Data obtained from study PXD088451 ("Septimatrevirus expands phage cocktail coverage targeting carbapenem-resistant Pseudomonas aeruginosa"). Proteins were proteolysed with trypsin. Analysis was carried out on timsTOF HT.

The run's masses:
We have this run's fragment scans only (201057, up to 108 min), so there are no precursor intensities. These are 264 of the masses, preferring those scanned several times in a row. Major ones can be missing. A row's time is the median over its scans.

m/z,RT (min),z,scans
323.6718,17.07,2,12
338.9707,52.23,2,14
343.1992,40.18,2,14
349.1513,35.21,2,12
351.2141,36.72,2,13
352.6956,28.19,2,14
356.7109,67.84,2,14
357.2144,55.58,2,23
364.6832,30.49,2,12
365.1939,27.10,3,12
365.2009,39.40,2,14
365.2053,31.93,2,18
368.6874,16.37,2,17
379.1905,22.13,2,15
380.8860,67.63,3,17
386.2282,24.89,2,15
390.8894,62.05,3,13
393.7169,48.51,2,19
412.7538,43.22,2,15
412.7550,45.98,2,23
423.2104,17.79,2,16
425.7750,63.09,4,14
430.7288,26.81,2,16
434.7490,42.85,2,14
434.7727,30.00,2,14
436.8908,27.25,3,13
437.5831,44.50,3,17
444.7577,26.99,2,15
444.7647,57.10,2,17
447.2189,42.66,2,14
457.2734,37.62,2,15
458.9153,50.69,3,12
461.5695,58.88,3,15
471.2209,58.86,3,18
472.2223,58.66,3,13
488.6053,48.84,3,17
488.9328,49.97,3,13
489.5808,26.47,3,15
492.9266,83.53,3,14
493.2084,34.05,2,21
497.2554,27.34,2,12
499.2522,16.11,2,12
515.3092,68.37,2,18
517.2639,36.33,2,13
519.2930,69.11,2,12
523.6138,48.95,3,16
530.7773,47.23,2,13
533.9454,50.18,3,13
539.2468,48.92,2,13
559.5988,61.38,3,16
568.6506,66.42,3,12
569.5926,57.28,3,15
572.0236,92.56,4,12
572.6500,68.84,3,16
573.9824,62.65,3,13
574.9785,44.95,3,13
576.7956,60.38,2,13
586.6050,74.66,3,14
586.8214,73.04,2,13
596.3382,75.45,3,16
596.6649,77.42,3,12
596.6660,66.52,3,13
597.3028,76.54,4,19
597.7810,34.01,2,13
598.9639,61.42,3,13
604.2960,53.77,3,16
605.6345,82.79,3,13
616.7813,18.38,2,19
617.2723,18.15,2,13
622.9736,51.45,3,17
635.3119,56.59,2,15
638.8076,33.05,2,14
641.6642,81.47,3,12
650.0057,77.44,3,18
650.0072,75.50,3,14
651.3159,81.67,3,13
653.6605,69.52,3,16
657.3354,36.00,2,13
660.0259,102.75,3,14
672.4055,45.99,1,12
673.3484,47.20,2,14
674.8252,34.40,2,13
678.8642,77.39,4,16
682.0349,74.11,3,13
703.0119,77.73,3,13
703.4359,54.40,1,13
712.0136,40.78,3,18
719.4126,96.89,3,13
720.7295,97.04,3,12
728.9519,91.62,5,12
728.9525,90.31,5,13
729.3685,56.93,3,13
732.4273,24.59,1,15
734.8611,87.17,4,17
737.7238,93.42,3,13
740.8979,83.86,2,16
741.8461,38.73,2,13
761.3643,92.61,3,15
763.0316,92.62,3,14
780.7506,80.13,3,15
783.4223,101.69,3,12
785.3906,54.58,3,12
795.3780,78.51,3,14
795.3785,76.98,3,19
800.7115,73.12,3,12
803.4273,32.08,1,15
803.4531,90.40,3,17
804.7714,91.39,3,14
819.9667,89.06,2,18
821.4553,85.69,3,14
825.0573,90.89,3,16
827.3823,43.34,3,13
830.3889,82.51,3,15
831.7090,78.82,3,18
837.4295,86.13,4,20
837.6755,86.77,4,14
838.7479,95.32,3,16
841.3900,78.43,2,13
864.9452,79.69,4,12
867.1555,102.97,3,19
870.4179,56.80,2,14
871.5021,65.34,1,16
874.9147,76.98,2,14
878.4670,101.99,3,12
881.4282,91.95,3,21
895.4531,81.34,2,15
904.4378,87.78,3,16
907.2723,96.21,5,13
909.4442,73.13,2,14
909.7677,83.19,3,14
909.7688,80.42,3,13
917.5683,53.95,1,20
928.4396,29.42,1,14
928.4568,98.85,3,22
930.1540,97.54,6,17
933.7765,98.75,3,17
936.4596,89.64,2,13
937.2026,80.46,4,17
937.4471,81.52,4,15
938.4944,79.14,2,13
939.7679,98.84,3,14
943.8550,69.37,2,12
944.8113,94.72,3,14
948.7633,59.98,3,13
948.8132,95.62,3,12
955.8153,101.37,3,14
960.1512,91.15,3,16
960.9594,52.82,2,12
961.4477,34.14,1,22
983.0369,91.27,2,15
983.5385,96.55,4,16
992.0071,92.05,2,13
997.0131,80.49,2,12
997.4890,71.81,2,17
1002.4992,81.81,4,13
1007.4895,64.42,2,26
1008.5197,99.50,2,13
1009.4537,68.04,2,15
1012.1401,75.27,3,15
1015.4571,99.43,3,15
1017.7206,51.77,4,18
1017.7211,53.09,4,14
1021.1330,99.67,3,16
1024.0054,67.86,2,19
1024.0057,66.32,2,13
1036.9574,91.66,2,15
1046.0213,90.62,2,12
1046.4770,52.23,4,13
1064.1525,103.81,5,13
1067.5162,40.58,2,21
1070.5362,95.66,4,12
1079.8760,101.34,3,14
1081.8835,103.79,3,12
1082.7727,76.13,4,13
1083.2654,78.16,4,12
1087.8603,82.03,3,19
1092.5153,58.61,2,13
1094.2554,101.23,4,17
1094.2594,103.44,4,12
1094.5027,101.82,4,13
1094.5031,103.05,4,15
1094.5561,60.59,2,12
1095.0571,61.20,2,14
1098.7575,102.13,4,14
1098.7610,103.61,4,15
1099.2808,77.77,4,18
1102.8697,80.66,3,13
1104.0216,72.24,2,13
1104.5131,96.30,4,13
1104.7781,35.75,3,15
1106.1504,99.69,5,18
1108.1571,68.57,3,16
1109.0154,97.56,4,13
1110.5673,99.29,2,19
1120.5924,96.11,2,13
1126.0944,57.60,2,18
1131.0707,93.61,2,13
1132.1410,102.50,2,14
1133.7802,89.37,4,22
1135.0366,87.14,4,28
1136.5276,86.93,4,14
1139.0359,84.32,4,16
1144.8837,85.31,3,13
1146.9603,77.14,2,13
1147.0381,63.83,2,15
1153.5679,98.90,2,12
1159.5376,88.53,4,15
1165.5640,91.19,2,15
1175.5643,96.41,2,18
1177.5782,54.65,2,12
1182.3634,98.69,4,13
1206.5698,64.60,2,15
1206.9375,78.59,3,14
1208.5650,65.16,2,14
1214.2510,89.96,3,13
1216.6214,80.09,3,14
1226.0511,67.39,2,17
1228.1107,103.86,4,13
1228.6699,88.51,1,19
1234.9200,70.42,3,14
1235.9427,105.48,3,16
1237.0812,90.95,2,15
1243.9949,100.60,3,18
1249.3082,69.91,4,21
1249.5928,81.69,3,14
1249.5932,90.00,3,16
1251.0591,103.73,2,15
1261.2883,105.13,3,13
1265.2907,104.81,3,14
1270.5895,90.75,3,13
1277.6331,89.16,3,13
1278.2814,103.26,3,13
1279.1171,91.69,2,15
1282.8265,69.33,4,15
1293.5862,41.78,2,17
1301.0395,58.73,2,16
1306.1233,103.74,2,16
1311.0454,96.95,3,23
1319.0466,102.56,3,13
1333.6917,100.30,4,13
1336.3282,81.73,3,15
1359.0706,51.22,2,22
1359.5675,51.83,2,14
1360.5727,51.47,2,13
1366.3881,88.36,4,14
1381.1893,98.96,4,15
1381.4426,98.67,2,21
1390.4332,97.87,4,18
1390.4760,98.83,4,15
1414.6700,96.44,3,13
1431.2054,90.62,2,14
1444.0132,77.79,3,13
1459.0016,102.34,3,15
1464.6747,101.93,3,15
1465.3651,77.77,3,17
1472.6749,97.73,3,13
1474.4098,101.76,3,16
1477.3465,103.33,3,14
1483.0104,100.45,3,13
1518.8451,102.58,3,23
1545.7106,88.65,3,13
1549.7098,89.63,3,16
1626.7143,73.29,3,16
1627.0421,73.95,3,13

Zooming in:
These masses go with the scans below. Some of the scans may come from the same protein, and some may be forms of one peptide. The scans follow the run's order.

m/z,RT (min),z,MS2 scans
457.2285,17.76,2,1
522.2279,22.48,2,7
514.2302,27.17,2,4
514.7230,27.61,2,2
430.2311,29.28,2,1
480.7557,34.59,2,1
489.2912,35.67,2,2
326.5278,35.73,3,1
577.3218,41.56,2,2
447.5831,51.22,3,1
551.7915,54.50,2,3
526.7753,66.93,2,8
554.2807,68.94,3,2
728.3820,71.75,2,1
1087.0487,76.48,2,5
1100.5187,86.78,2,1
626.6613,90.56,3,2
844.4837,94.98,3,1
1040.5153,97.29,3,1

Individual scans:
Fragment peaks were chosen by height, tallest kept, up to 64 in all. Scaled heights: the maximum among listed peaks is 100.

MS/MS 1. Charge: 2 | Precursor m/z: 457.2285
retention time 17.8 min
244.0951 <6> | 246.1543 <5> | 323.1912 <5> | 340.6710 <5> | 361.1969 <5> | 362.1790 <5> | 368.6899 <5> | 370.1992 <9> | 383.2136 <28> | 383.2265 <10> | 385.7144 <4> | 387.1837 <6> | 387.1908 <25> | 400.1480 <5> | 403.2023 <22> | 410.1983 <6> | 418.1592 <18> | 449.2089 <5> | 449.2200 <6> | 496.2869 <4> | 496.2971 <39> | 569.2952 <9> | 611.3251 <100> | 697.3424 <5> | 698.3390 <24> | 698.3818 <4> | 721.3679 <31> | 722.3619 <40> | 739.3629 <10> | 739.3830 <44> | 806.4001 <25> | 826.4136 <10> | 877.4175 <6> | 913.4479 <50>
Peaks accounted for: {"246.15": "y(2) +AR", "383.21": "y(3) +H", "496.30": "y(4) +I", "611.33": "y(5) +D", "739.38": "y(6) +Q", "370.20": "y(6)++", "826.41": "y(7) +S", "418.16": "b(4)", "721.37": "y(6)-H2O", "722.36": "y(6)-NH3", "400.15": "b(4)-H2O", "913.45": "precursor"}
Possible identities:
  SSQDIHAR | almost certain

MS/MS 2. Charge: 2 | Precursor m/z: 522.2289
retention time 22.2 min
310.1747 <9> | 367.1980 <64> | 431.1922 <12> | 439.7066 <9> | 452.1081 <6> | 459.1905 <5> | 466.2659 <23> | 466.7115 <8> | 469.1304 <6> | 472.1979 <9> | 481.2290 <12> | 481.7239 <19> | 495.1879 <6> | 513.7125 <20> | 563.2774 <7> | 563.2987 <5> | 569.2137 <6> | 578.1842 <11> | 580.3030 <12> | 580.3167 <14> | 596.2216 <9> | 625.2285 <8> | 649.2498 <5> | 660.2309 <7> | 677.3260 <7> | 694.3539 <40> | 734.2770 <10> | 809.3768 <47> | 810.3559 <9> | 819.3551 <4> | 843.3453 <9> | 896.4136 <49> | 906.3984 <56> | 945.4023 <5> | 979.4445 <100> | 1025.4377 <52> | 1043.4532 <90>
Peaks accounted for: {"310.17": "y(2) +YK", "367.20": "y(3) +G", "466.27": "y(4) +V", "580.30": "y(5) +N", "694.35": "y(6) +N", "809.38": "y(7) +D", "896.41": "y(8) +S", "578.18": "b(5)", "734.28": "b(7) +VG", "563.28": "y(5)-NH3", "677.33": "y(6)-NH3", "439.71": "y(8)-H2O++", "660.23": "b(6)-NH3", "513.71": "precursor-NH3++"}
Possible identities:
  M(ox)SDNNVGYK | almost certain

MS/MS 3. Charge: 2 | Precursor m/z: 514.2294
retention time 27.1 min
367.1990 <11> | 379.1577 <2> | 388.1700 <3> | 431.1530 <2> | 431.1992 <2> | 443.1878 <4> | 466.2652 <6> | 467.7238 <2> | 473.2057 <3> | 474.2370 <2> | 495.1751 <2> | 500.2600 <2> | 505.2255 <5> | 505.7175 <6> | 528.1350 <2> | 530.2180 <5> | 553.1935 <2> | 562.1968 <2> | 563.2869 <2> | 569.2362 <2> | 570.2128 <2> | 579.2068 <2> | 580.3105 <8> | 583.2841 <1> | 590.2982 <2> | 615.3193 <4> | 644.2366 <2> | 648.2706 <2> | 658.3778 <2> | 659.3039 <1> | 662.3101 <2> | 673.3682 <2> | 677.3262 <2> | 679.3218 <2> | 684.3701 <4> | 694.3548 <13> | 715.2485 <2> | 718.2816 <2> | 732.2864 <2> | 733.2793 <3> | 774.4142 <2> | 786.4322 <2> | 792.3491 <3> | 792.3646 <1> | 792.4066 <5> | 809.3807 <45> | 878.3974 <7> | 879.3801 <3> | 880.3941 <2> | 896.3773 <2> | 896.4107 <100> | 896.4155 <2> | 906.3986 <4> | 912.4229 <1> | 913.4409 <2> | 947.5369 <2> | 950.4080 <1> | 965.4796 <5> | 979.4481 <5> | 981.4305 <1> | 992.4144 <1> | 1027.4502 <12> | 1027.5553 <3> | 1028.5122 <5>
Against scan 2, this peptide measures about 16.00 Da lighter. Recurring here: scan 2's y(3), y(4), y(5), y(6), y(7) and y(8). Shifted by that mass: that scan's b(5) to 562.20, b(7) to 718.28.
Peaks accounted for: {"367.20": "y(3) +GYK", "466.27": "y(4) +V", "580.31": "y(5) +N", "694.35": "y(6) +N", "809.38": "y(7) +D", "896.41": "y(8) +S", "562.20": "b(5)", "718.28": "b(7) +VG", "563.29": "y(5)-NH3", "677.33": "y(6)-NH3", "792.35": "y(7)-NH3", "878.40": "y(8)-H2O", "879.38": "y(8)-NH3", "644.24": "b(6)-NH3", "505.23": "precursor-H2O++", "505.72": "precursor-NH3++", "1027.45": "precursor", "431.15": "int(SDNN)", "443.19": "int(DNNV)"}
Possible identities:
  MSDNNVGYK | almost certain

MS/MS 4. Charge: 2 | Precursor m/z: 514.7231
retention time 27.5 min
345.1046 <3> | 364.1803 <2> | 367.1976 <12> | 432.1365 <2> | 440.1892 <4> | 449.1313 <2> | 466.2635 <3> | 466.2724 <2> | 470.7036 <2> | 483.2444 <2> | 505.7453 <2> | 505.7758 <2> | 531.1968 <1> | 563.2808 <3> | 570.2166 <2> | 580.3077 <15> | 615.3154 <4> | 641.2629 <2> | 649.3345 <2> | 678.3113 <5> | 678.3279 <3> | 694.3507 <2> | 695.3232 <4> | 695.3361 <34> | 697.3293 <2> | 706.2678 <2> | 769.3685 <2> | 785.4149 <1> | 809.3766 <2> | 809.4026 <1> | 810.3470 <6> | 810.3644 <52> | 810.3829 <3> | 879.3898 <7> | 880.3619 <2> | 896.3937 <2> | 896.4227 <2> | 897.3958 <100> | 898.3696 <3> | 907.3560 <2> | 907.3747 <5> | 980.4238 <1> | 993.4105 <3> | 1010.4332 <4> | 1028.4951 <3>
Compared with scan 3, the neutral mass is about 0.99 Da heavier. The peaks in common include that scan's y(3), y(4) and y(5). Shifted by that mass: that scan's y(6) to 695.34, y(7) to 810.36, y(8) to 897.40.
Peaks accounted for: {"367.20": "y(3) +GYK", "466.26": "y(4) +V", "580.31": "y(5) +N", "695.34": "y(6) +N(deam)", "810.36": "y(7) +D", "897.40": "y(8) +S", "449.13": "b(4)", "563.28": "y(5)-NH3", "678.31": "y(6)-NH3", "879.39": "y(8)-H2O", "880.36": "y(8)-NH3", "440.19": "y(8)-H2O++", "345.10": "int(DN(deam)N)", "432.14": "int(SDN(deam)N)"}
Possible identities:
  MSDN(deam)NVGYK | almost certain

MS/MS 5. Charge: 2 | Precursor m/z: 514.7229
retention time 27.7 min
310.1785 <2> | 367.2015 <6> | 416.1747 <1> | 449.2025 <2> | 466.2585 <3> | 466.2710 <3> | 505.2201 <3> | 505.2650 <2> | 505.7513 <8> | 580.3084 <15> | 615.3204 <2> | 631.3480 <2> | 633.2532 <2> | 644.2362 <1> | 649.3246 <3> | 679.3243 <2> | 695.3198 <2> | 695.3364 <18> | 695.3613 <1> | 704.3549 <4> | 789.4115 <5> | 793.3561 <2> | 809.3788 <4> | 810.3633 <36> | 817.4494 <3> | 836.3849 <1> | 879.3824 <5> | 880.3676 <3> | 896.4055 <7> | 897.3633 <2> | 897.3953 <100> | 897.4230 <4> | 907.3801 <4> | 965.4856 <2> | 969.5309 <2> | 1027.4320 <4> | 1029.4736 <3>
Same precursor as scan 4 and at about the same time. Recurring here: that scan's y(3), y(4), y(5), y(6), y(7) and y(8).
Peaks accounted for: {"310.18": "y(2) +YK", "367.20": "y(3) +G", "466.27": "y(4) +V", "580.31": "y(5) +N", "695.34": "y(6) +N(deam)", "810.36": "y(7) +D", "897.40": "y(8) +S", "449.20": "y(8)++", "879.38": "y(8)-H2O", "880.37": "y(8)-NH3", "644.24": "b(6)-H2O"}
Possible identities:
  MSDN(deam)NVGYK | almost certain

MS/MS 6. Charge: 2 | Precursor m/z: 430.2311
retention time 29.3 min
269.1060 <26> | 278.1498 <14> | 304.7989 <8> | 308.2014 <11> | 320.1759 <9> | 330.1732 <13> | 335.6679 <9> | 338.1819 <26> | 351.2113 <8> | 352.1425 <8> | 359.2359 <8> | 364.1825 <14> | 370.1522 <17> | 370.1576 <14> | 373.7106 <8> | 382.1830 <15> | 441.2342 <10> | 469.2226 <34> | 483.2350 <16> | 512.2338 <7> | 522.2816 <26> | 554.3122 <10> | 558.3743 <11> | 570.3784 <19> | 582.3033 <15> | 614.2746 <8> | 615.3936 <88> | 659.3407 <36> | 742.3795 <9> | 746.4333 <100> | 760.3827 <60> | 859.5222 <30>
Peaks accounted for: {"278.15": "y(2) +MK", "522.28": "y(4) +MI", "659.34": "y(5) +H", "330.17": "y(5)++", "760.38": "y(6) +T", "338.18": "b(3) +VTH", "469.22": "b(4) +M", "582.30": "b(5) +I", "742.38": "y(6)-H2O", "320.18": "b(3)-H2O", "554.31": "a(5)", "352.14": "int(THM-H2O)", "370.15": "int(THM)", "483.24": "int(THMI)"}
Possible identities:
  VTHMIMK | almost certain

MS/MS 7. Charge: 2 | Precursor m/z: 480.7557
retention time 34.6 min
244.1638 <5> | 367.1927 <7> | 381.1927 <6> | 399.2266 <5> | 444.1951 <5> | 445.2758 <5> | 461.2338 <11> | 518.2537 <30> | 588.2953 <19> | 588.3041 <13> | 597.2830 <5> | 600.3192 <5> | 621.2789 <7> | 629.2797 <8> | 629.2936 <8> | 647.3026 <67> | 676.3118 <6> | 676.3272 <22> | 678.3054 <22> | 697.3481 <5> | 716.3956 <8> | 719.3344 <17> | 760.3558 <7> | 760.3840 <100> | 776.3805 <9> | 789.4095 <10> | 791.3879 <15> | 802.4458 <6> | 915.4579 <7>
Peaks accounted for: {"461.23": "y(4)", "518.25": "y(5) +G", "647.30": "y(6) +E", "760.38": "y(7) +L", "629.29": "y(6)-H2O"}
Possible identities:
  SLLEGQDAK | highly likely

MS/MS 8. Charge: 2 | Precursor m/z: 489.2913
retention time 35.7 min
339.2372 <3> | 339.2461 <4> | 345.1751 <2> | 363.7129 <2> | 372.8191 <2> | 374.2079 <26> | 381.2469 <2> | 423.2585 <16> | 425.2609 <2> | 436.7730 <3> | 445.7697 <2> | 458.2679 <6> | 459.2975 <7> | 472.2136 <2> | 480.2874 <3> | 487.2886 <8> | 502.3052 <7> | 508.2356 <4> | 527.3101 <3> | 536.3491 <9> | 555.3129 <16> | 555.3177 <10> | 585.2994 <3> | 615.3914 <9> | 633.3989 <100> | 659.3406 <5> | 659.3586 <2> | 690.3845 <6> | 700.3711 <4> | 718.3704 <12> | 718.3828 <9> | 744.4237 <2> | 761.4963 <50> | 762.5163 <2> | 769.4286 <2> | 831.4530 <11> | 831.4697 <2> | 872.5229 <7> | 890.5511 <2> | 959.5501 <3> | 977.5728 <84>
Peaks accounted for: {"423.26": "y(3) +YLK", "536.35": "y(4) +L", "633.40": "y(5) +P", "761.50": "y(6) +K", "381.25": "y(6)++", "890.55": "y(7) +E", "445.77": "y(7)++", "345.18": "b(3) +SEK", "555.31": "b(5) +PL", "718.38": "b(6) +Y", "831.45": "b(7) +L", "872.52": "y(7)-H2O", "436.77": "y(7)-H2O++", "700.37": "b(6)-H2O", "690.38": "a(6)", "480.29": "precursor-H2O++", "339.24": "int(KPL)", "374.21": "int(PLY)", "487.29": "int(PLYL)", "502.31": "int(KPLY)"}
Possible identities:
  SEKPLYLK | almost certain

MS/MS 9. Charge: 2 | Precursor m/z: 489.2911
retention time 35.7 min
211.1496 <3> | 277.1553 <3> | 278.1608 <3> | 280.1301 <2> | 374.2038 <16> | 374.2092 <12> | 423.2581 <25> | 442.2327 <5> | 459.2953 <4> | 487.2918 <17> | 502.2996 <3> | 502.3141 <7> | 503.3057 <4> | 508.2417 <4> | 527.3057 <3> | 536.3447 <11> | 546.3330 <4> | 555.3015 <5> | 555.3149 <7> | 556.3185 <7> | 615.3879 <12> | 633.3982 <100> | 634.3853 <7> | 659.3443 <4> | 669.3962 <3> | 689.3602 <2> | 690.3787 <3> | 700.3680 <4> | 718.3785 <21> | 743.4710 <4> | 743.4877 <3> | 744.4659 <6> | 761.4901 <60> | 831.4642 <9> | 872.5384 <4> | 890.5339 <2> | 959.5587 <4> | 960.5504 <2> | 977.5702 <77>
Same precursor as scan 8 and at about the same time. The peaks in common include scan 8's b(5), b(6), b(7), y(3), y(4), y(5), y(6) and y(7).
Peaks accounted for: {"423.26": "y(3) +YLK", "536.34": "y(4) +L", "633.40": "y(5) +P", "761.49": "y(6) +K", "890.53": "y(7) +E", "442.23": "b(4)", "555.31": "b(5) +L", "278.16": "b(5)++", "718.38": "b(6) +Y", "831.46": "b(7) +L", "744.47": "y(6)-NH3", "700.37": "b(6)-H2O", "690.38": "a(6)", "977.57": "precursor", "277.16": "int(LY)", "374.21": "int(PLY)", "487.29": "int(PLYL)", "502.30": "int(KPLY)"}
Possible identities:
  SEKPLYLK | almost certain

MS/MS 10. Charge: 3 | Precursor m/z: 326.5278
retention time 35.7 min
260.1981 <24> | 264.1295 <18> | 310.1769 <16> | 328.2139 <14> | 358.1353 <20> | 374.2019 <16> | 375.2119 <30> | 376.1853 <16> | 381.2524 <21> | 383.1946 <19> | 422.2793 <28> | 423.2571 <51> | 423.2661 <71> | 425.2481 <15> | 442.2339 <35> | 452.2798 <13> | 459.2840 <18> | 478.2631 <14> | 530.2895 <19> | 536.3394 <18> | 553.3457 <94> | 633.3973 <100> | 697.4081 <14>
Same neutral mass as scan 9, at another charge and at about the same time. The peaks in common include scan 9's b(4), y(3), y(4) and y(5).
Peaks accounted for: {"260.20": "y(2) +LK", "423.26": "y(3) +Y", "536.34": "y(4) +L", "633.40": "y(5) +P", "381.25": "y(6)++ +K", "442.23": "b(4)"}
Possible identities:
  SEKPLYLK | almost certain

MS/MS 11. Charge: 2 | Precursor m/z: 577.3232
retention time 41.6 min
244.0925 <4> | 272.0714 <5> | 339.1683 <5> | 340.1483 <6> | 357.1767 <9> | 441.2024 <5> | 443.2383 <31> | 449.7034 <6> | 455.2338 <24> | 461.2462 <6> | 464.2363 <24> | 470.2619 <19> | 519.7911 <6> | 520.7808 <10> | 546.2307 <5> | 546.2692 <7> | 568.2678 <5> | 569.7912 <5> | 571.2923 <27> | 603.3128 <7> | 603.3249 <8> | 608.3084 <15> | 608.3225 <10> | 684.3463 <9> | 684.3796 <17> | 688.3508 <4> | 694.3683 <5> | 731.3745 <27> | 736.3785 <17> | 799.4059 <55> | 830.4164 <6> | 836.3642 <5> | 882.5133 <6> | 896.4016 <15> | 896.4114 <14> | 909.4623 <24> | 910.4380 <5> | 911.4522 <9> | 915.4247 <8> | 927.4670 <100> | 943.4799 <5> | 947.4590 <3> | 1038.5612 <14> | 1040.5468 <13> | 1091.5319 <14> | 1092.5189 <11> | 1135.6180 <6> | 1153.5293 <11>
Peaks accounted for: {"443.24": "y(4)", "571.29": "y(5) +Q", "684.38": "y(6) +L", "799.41": "y(7) +D", "927.47": "y(8) +Q", "464.24": "y(8)++", "1040.55": "y(9) +I", "520.78": "y(9)++", "470.26": "b(4)", "1038.56": "b(9)", "519.79": "b(9)++", "909.46": "y(8)-H2O", "910.44": "y(8)-NH3", "455.23": "y(8)-H2O++", "694.37": "b(6)-NH3", "244.09": "int(QD)", "357.18": "int(IQD)"}
Possible identities:
  IIQDLQGNRP | almost certain

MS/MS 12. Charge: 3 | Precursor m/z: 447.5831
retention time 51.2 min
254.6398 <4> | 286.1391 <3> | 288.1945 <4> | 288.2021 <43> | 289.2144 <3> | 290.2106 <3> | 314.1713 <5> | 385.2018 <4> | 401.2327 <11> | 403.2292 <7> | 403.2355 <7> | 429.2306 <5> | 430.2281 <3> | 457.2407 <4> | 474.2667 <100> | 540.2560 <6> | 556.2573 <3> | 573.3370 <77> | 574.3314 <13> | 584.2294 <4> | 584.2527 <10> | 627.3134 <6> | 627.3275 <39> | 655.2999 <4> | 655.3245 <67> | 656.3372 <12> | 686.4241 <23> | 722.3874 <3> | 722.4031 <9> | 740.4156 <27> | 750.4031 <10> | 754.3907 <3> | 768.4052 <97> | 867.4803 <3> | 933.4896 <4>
Peaks accounted for: {"288.20": "y(2) +LR", "403.23": "y(3) +D", "474.27": "y(4) +A", "573.34": "y(5) +V", "686.42": "y(6) +L", "655.32": "b(6)", "768.41": "b(7) +L", "867.48": "b(8) +V", "457.24": "y(4)-NH3", "750.40": "b(7)-H2O", "627.33": "a(6)", "286.14": "int(VAD)"}
Possible identities:
  RNEVS(-h2o)SLVADLR | less likely
  RNEVSS(-h2o)LVADLR | less likely
  RNE(-h2o)VSSLVADLR | less likely
Same sequence; the site is what is uncertain.

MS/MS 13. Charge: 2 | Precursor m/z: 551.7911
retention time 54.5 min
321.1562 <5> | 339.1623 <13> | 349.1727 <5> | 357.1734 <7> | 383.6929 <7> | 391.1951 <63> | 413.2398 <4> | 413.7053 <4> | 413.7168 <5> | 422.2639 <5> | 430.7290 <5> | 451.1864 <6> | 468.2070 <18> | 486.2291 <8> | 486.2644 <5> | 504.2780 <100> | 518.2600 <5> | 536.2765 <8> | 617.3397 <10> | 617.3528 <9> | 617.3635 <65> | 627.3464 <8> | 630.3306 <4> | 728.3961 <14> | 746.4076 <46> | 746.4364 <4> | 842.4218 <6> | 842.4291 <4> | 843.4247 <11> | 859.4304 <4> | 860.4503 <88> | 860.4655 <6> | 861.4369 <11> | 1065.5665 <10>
Peaks accounted for: {"391.20": "y(3) +TDR", "504.28": "y(4) +L", "617.36": "y(5) +L", "746.41": "y(6) +E", "860.45": "y(7) +N", "430.73": "y(7)++", "486.26": "y(4)-H2O", "728.40": "y(6)-H2O", "843.42": "y(7)-NH3", "468.21": "b(4)-H2O"}
Possible identities:
  ELNELLTDR | almost certain

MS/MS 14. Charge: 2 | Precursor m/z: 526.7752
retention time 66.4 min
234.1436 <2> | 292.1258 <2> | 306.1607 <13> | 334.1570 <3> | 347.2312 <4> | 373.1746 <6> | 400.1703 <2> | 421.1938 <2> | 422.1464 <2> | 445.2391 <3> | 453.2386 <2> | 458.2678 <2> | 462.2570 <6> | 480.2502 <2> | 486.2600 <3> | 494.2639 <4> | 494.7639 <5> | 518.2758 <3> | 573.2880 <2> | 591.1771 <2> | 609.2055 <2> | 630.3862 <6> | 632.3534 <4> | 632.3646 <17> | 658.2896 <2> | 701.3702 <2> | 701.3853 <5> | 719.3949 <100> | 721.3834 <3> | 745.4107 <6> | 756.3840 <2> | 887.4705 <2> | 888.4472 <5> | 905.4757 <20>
Peaks accounted for: {"234.14": "y(2) +SK", "347.23": "y(3) +L", "462.26": "y(4) +D", "632.36": "y(6) +GI", "719.39": "y(7) +S", "905.48": "y(8) +W", "453.24": "y(8)++", "334.16": "b(2) +FW", "421.19": "b(3) +S", "701.39": "y(7)-H2O", "887.47": "y(8)-H2O", "888.45": "y(8)-NH3", "573.29": "b(5)-H2O", "306.16": "a(2)", "373.17": "int(SGID)"}
Possible identities:
  FWSGIDLSK | almost certain

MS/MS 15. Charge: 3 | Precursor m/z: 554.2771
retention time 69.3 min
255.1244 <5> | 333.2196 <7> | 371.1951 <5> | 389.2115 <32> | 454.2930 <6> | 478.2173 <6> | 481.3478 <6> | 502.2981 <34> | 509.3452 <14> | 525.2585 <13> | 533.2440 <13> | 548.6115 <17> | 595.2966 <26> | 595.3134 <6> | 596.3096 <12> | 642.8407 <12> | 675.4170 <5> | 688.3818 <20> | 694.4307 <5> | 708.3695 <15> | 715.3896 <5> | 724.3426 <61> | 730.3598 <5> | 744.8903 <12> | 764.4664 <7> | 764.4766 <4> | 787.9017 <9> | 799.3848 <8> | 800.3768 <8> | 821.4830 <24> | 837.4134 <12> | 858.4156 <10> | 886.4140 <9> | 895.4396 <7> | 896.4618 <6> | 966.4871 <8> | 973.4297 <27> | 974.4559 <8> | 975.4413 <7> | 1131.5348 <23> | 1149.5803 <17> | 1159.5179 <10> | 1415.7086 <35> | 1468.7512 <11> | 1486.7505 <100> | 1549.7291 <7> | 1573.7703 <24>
Peaks accounted for: {"389.21": "y(3) +VDR", "502.30": "y(4) +I", "688.38": "y(5) +W", "642.84": "y(10)++", "1415.71": "y(11) +M", "708.37": "y(11)++", "1486.75": "y(12) +A", "1573.77": "y(13) +S", "533.24": "b(5)", "858.42": "b(8) +PLD", "973.43": "b(9) +D", "1159.52": "b(10) +W", "1468.75": "y(12)-H2O", "478.22": "b(9)-H2O++"}
Possible identities:
  SSAMRPLDDWIVDR | almost certain

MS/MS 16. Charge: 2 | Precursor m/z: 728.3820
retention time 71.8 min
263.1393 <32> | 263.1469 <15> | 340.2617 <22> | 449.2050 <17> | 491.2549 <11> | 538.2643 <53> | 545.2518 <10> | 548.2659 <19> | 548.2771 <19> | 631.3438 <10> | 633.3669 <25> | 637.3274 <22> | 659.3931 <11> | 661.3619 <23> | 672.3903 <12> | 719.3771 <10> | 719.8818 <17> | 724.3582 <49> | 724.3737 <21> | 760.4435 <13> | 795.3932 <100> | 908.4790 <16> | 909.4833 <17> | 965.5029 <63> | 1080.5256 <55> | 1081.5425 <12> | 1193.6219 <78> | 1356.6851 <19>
Peaks accounted for: {"538.26": "y(4)", "637.33": "y(5) +V", "724.36": "y(6) +S", "795.39": "y(7) +A", "908.48": "y(8) +L", "965.50": "y(9) +G", "1080.53": "y(10) +D", "1193.62": "y(11) +L", "1356.69": "y(12) +Y", "263.14": "b(2) +VY", "491.25": "b(4) +LD", "548.28": "b(5) +G", "661.36": "b(6) +L", "1081.54": "b(10)", "719.38": "precursor-H2O++", "449.21": "int(YLDG)", "719.88": "precursor-H2O++ 13C", "909.48": "y(8) 13C"}
Possible identities:
  VYLDGLASVYEAR | almost certain

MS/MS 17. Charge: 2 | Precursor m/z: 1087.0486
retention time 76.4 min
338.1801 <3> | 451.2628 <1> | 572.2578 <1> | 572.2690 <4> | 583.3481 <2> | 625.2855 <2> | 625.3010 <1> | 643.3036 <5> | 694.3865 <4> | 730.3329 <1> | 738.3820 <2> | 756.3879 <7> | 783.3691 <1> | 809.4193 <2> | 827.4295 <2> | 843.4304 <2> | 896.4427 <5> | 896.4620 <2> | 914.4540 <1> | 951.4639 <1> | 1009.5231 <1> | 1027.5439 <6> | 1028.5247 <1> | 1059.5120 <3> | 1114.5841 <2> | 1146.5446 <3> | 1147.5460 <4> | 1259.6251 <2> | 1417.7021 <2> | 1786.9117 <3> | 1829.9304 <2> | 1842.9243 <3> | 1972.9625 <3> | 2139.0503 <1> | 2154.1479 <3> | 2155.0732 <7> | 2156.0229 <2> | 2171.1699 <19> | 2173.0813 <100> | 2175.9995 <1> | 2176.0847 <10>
Peaks accounted for: {"338.18": "y(2) +YR", "451.26": "y(3) +L", "694.39": "y(6) +GSV", "809.42": "y(7) +D", "896.44": "y(8) +S", "1059.51": "y(9) +Y", "1146.54": "y(10) +S", "1259.63": "y(11) +I", "1417.70": "y(13) +SA", "1786.91": "y(17)", "951.46": "y(18)++ +D", "1972.96": "y(19) +A", "572.27": "b(6)", "643.30": "b(7) +A", "756.39": "b(8) +L", "843.43": "b(9) +S", "914.45": "b(10) +A", "1027.54": "b(11) +I", "1114.58": "b(12) +S", "625.30": "b(7)-H2O", "738.38": "b(8)-H2O", "1009.52": "b(11)-H2O", "2173.08": "precursor", "1147.55": "y(10) 13C"}
Possible identities:
  SLADGQALSAISYSDGSVLYR | almost certain

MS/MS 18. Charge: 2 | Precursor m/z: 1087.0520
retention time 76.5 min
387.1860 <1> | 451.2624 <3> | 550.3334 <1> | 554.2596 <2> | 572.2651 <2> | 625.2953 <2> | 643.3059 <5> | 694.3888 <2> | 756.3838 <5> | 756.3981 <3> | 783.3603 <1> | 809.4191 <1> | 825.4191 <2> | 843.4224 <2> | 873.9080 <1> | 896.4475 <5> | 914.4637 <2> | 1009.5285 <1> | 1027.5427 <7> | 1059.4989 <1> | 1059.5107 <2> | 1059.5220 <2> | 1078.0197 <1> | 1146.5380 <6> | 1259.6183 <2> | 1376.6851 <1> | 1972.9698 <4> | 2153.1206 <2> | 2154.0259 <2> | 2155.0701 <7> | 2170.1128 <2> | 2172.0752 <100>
Same precursor as scan 17 and at about the same time. Shared peaks include that scan's y(3), y(6), y(7), y(8), y(9), y(10), y(11) and y(19).
Peaks accounted for: {"451.26": "y(3) +LYR", "550.33": "y(4) +V", "694.39": "y(6) +GS", "809.42": "y(7) +D", "896.45": "y(8) +S", "1059.51": "y(9) +Y", "1146.54": "y(10) +S", "1259.62": "y(11) +I", "1972.97": "y(19)", "387.19": "b(4)", "572.27": "b(6) +GQ", "643.31": "b(7) +A", "756.38": "b(8) +L", "843.42": "b(9) +S", "914.46": "b(10) +A", "1027.54": "b(11) +I", "554.26": "b(6)-H2O", "625.30": "b(7)-H2O", "825.42": "b(9)-H2O", "1009.53": "b(11)-H2O", "1078.02": "precursor-H2O++"}
Possible identities:
  SLADGQALSAISYSDGSVLYR | almost certain

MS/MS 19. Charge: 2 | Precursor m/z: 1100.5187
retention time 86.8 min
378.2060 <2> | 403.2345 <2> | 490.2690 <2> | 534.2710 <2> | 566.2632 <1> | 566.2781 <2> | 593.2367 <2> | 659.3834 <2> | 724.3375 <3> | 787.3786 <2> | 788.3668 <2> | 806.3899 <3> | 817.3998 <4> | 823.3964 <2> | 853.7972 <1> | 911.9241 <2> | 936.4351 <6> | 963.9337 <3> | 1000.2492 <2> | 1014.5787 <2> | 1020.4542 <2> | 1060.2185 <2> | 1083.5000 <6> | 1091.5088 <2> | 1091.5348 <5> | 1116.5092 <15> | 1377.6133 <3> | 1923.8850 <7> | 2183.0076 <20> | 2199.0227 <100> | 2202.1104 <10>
Peaks accounted for: {"403.23": "y(3) +VER", "534.27": "y(4) +M", "817.40": "y(6) +PW", "1116.51": "y(9) +PSD", "1377.61": "y(11) +NF", "911.92": "y(16)++", "1923.89": "y(17) +T", "378.21": "b(3) +LYT", "566.26": "b(5) +GM", "724.34": "b(7) +GT", "823.40": "b(8) +V", "1091.51": "precursor-H2O++"}
Possible identities:
  LYTGMGTVNFPSDPWMVER | almost certain

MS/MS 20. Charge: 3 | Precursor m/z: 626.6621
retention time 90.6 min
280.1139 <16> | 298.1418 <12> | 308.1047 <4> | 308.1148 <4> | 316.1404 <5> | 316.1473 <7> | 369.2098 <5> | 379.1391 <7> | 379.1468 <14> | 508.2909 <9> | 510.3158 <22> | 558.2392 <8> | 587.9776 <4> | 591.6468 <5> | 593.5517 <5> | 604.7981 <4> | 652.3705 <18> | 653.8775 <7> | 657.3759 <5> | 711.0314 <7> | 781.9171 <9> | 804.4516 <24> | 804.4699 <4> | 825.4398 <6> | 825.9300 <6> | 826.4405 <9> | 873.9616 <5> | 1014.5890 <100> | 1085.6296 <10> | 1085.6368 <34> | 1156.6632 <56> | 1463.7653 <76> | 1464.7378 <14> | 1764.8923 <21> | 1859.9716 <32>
Peaks accounted for: {"510.32": "y(4)", "804.45": "y(6) +FF", "1014.59": "y(8) +PI", "1085.63": "y(9) +A", "1156.66": "y(10) +A", "652.37": "y(11)++ +F", "1463.77": "y(12) +C(cam)", "781.92": "y(13)++ +V", "825.44": "y(14)++ +S", "1764.89": "y(15) +D", "316.15": "b(3) +LDS", "298.14": "b(3)-H2O", "280.11": "int(C(cam)F-CO)", "308.10": "int(C(cam)F)", "379.15": "int(C(cam)FA)"}
Possible identities:
  LDSVC(cam)FAAPIFFHVVR | almost certain

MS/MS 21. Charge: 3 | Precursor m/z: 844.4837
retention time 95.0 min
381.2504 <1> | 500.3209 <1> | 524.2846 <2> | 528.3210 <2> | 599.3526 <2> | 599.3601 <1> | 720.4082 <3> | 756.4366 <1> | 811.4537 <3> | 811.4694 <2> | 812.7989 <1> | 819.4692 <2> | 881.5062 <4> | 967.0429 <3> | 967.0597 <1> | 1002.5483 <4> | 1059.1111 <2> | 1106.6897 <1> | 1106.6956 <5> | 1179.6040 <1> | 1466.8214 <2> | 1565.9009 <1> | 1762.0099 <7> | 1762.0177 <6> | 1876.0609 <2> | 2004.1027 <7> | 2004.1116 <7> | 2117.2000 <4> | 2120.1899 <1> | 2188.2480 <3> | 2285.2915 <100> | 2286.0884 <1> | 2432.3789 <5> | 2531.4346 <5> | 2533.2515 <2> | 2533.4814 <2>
Peaks accounted for: {"1106.70": "y(10)", "1466.82": "y(14)", "1565.90": "y(15) +V", "1762.01": "y(17) +PV", "881.51": "y(17)++", "1876.06": "y(18) +N", "967.04": "y(19)++ +G", "2004.11": "y(20) +A", "1002.55": "y(20)++", "2117.20": "y(21) +L", "1059.11": "y(21)++", "2188.25": "y(22) +A", "2285.29": "y(23) +P", "2432.38": "y(24) +F", "811.45": "y(24)+++", "528.32": "b(5)", "599.35": "b(6) +A", "500.32": "a(5)", "2531.43": "precursor", "524.28": "int(PALAGN)"}
Possible identities:
  VFPALAGNPVVTGSDPTSLVHIVLK | highly likely

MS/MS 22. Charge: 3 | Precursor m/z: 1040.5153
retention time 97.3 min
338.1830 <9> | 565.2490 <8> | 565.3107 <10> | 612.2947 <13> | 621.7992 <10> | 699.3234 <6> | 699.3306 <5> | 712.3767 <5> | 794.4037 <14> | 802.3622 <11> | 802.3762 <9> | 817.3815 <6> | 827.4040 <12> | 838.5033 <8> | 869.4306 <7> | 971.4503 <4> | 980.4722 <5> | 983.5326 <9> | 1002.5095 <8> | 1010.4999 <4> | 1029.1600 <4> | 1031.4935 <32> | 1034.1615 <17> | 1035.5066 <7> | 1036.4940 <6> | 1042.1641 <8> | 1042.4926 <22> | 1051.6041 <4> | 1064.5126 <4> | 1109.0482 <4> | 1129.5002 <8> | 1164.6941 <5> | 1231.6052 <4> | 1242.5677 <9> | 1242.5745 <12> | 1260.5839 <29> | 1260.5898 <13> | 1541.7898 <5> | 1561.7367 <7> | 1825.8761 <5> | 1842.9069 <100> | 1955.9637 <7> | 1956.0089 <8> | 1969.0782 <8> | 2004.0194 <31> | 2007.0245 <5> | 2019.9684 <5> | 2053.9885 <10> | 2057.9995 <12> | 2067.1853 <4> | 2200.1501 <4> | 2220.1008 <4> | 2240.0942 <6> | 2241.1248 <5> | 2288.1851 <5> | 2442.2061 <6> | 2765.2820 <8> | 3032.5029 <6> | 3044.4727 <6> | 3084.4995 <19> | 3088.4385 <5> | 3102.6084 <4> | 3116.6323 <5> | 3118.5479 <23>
Peaks accounted for: {"338.18": "y(2) +YR", "565.31": "y(4) +NI", "712.38": "y(5) +F", "827.40": "y(6) +D", "1031.49": "y(8) +GF", "1231.61": "y(10) +SL", "1561.74": "y(13) +SDQ", "1842.91": "y(16) +PLA", "1955.96": "y(17) +I", "2220.10": "y(19) +YT", "1825.88": "y(16)-NH3", "612.29": "int(PLASDQ)"}
Possible identities:
  QYYLNTNYTIPLASDQSLGFDFNIYR picked at isotope +3 | more likely than not

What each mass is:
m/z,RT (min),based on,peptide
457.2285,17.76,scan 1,SSQDIHAR
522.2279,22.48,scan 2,M(ox)SDNNVGYK
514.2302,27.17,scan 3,MSDNNVGYK
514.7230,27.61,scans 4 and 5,MSDN(deam)NVGYK
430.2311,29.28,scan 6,VTHMIMK
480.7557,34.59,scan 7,SLLEGQDAK
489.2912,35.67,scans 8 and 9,SEKPLYLK
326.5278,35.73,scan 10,SEKPLYLK
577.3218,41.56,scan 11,IIQDLQGNRP
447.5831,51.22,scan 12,RNEVS(-h2o)SLVADLR (only a guess)
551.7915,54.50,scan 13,ELNELLTDR
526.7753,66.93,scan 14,FWSGIDLSK
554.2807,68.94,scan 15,SSAMRPLDDWIVDR
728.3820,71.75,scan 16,VYLDGLASVYEAR
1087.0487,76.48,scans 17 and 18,SLADGQALSAISYSDGSVLYR
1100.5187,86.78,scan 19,LYTGMGTVNFPSDPWMVER
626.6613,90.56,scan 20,LDSVC(cam)FAAPIFFHVVR
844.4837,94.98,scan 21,VFPALAGNPVVTGSDPTSLVHIVLK
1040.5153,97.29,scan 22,QYYLNTNYTIPLASDQSLGFDFNIYR picked at isotope +3 (uncertain)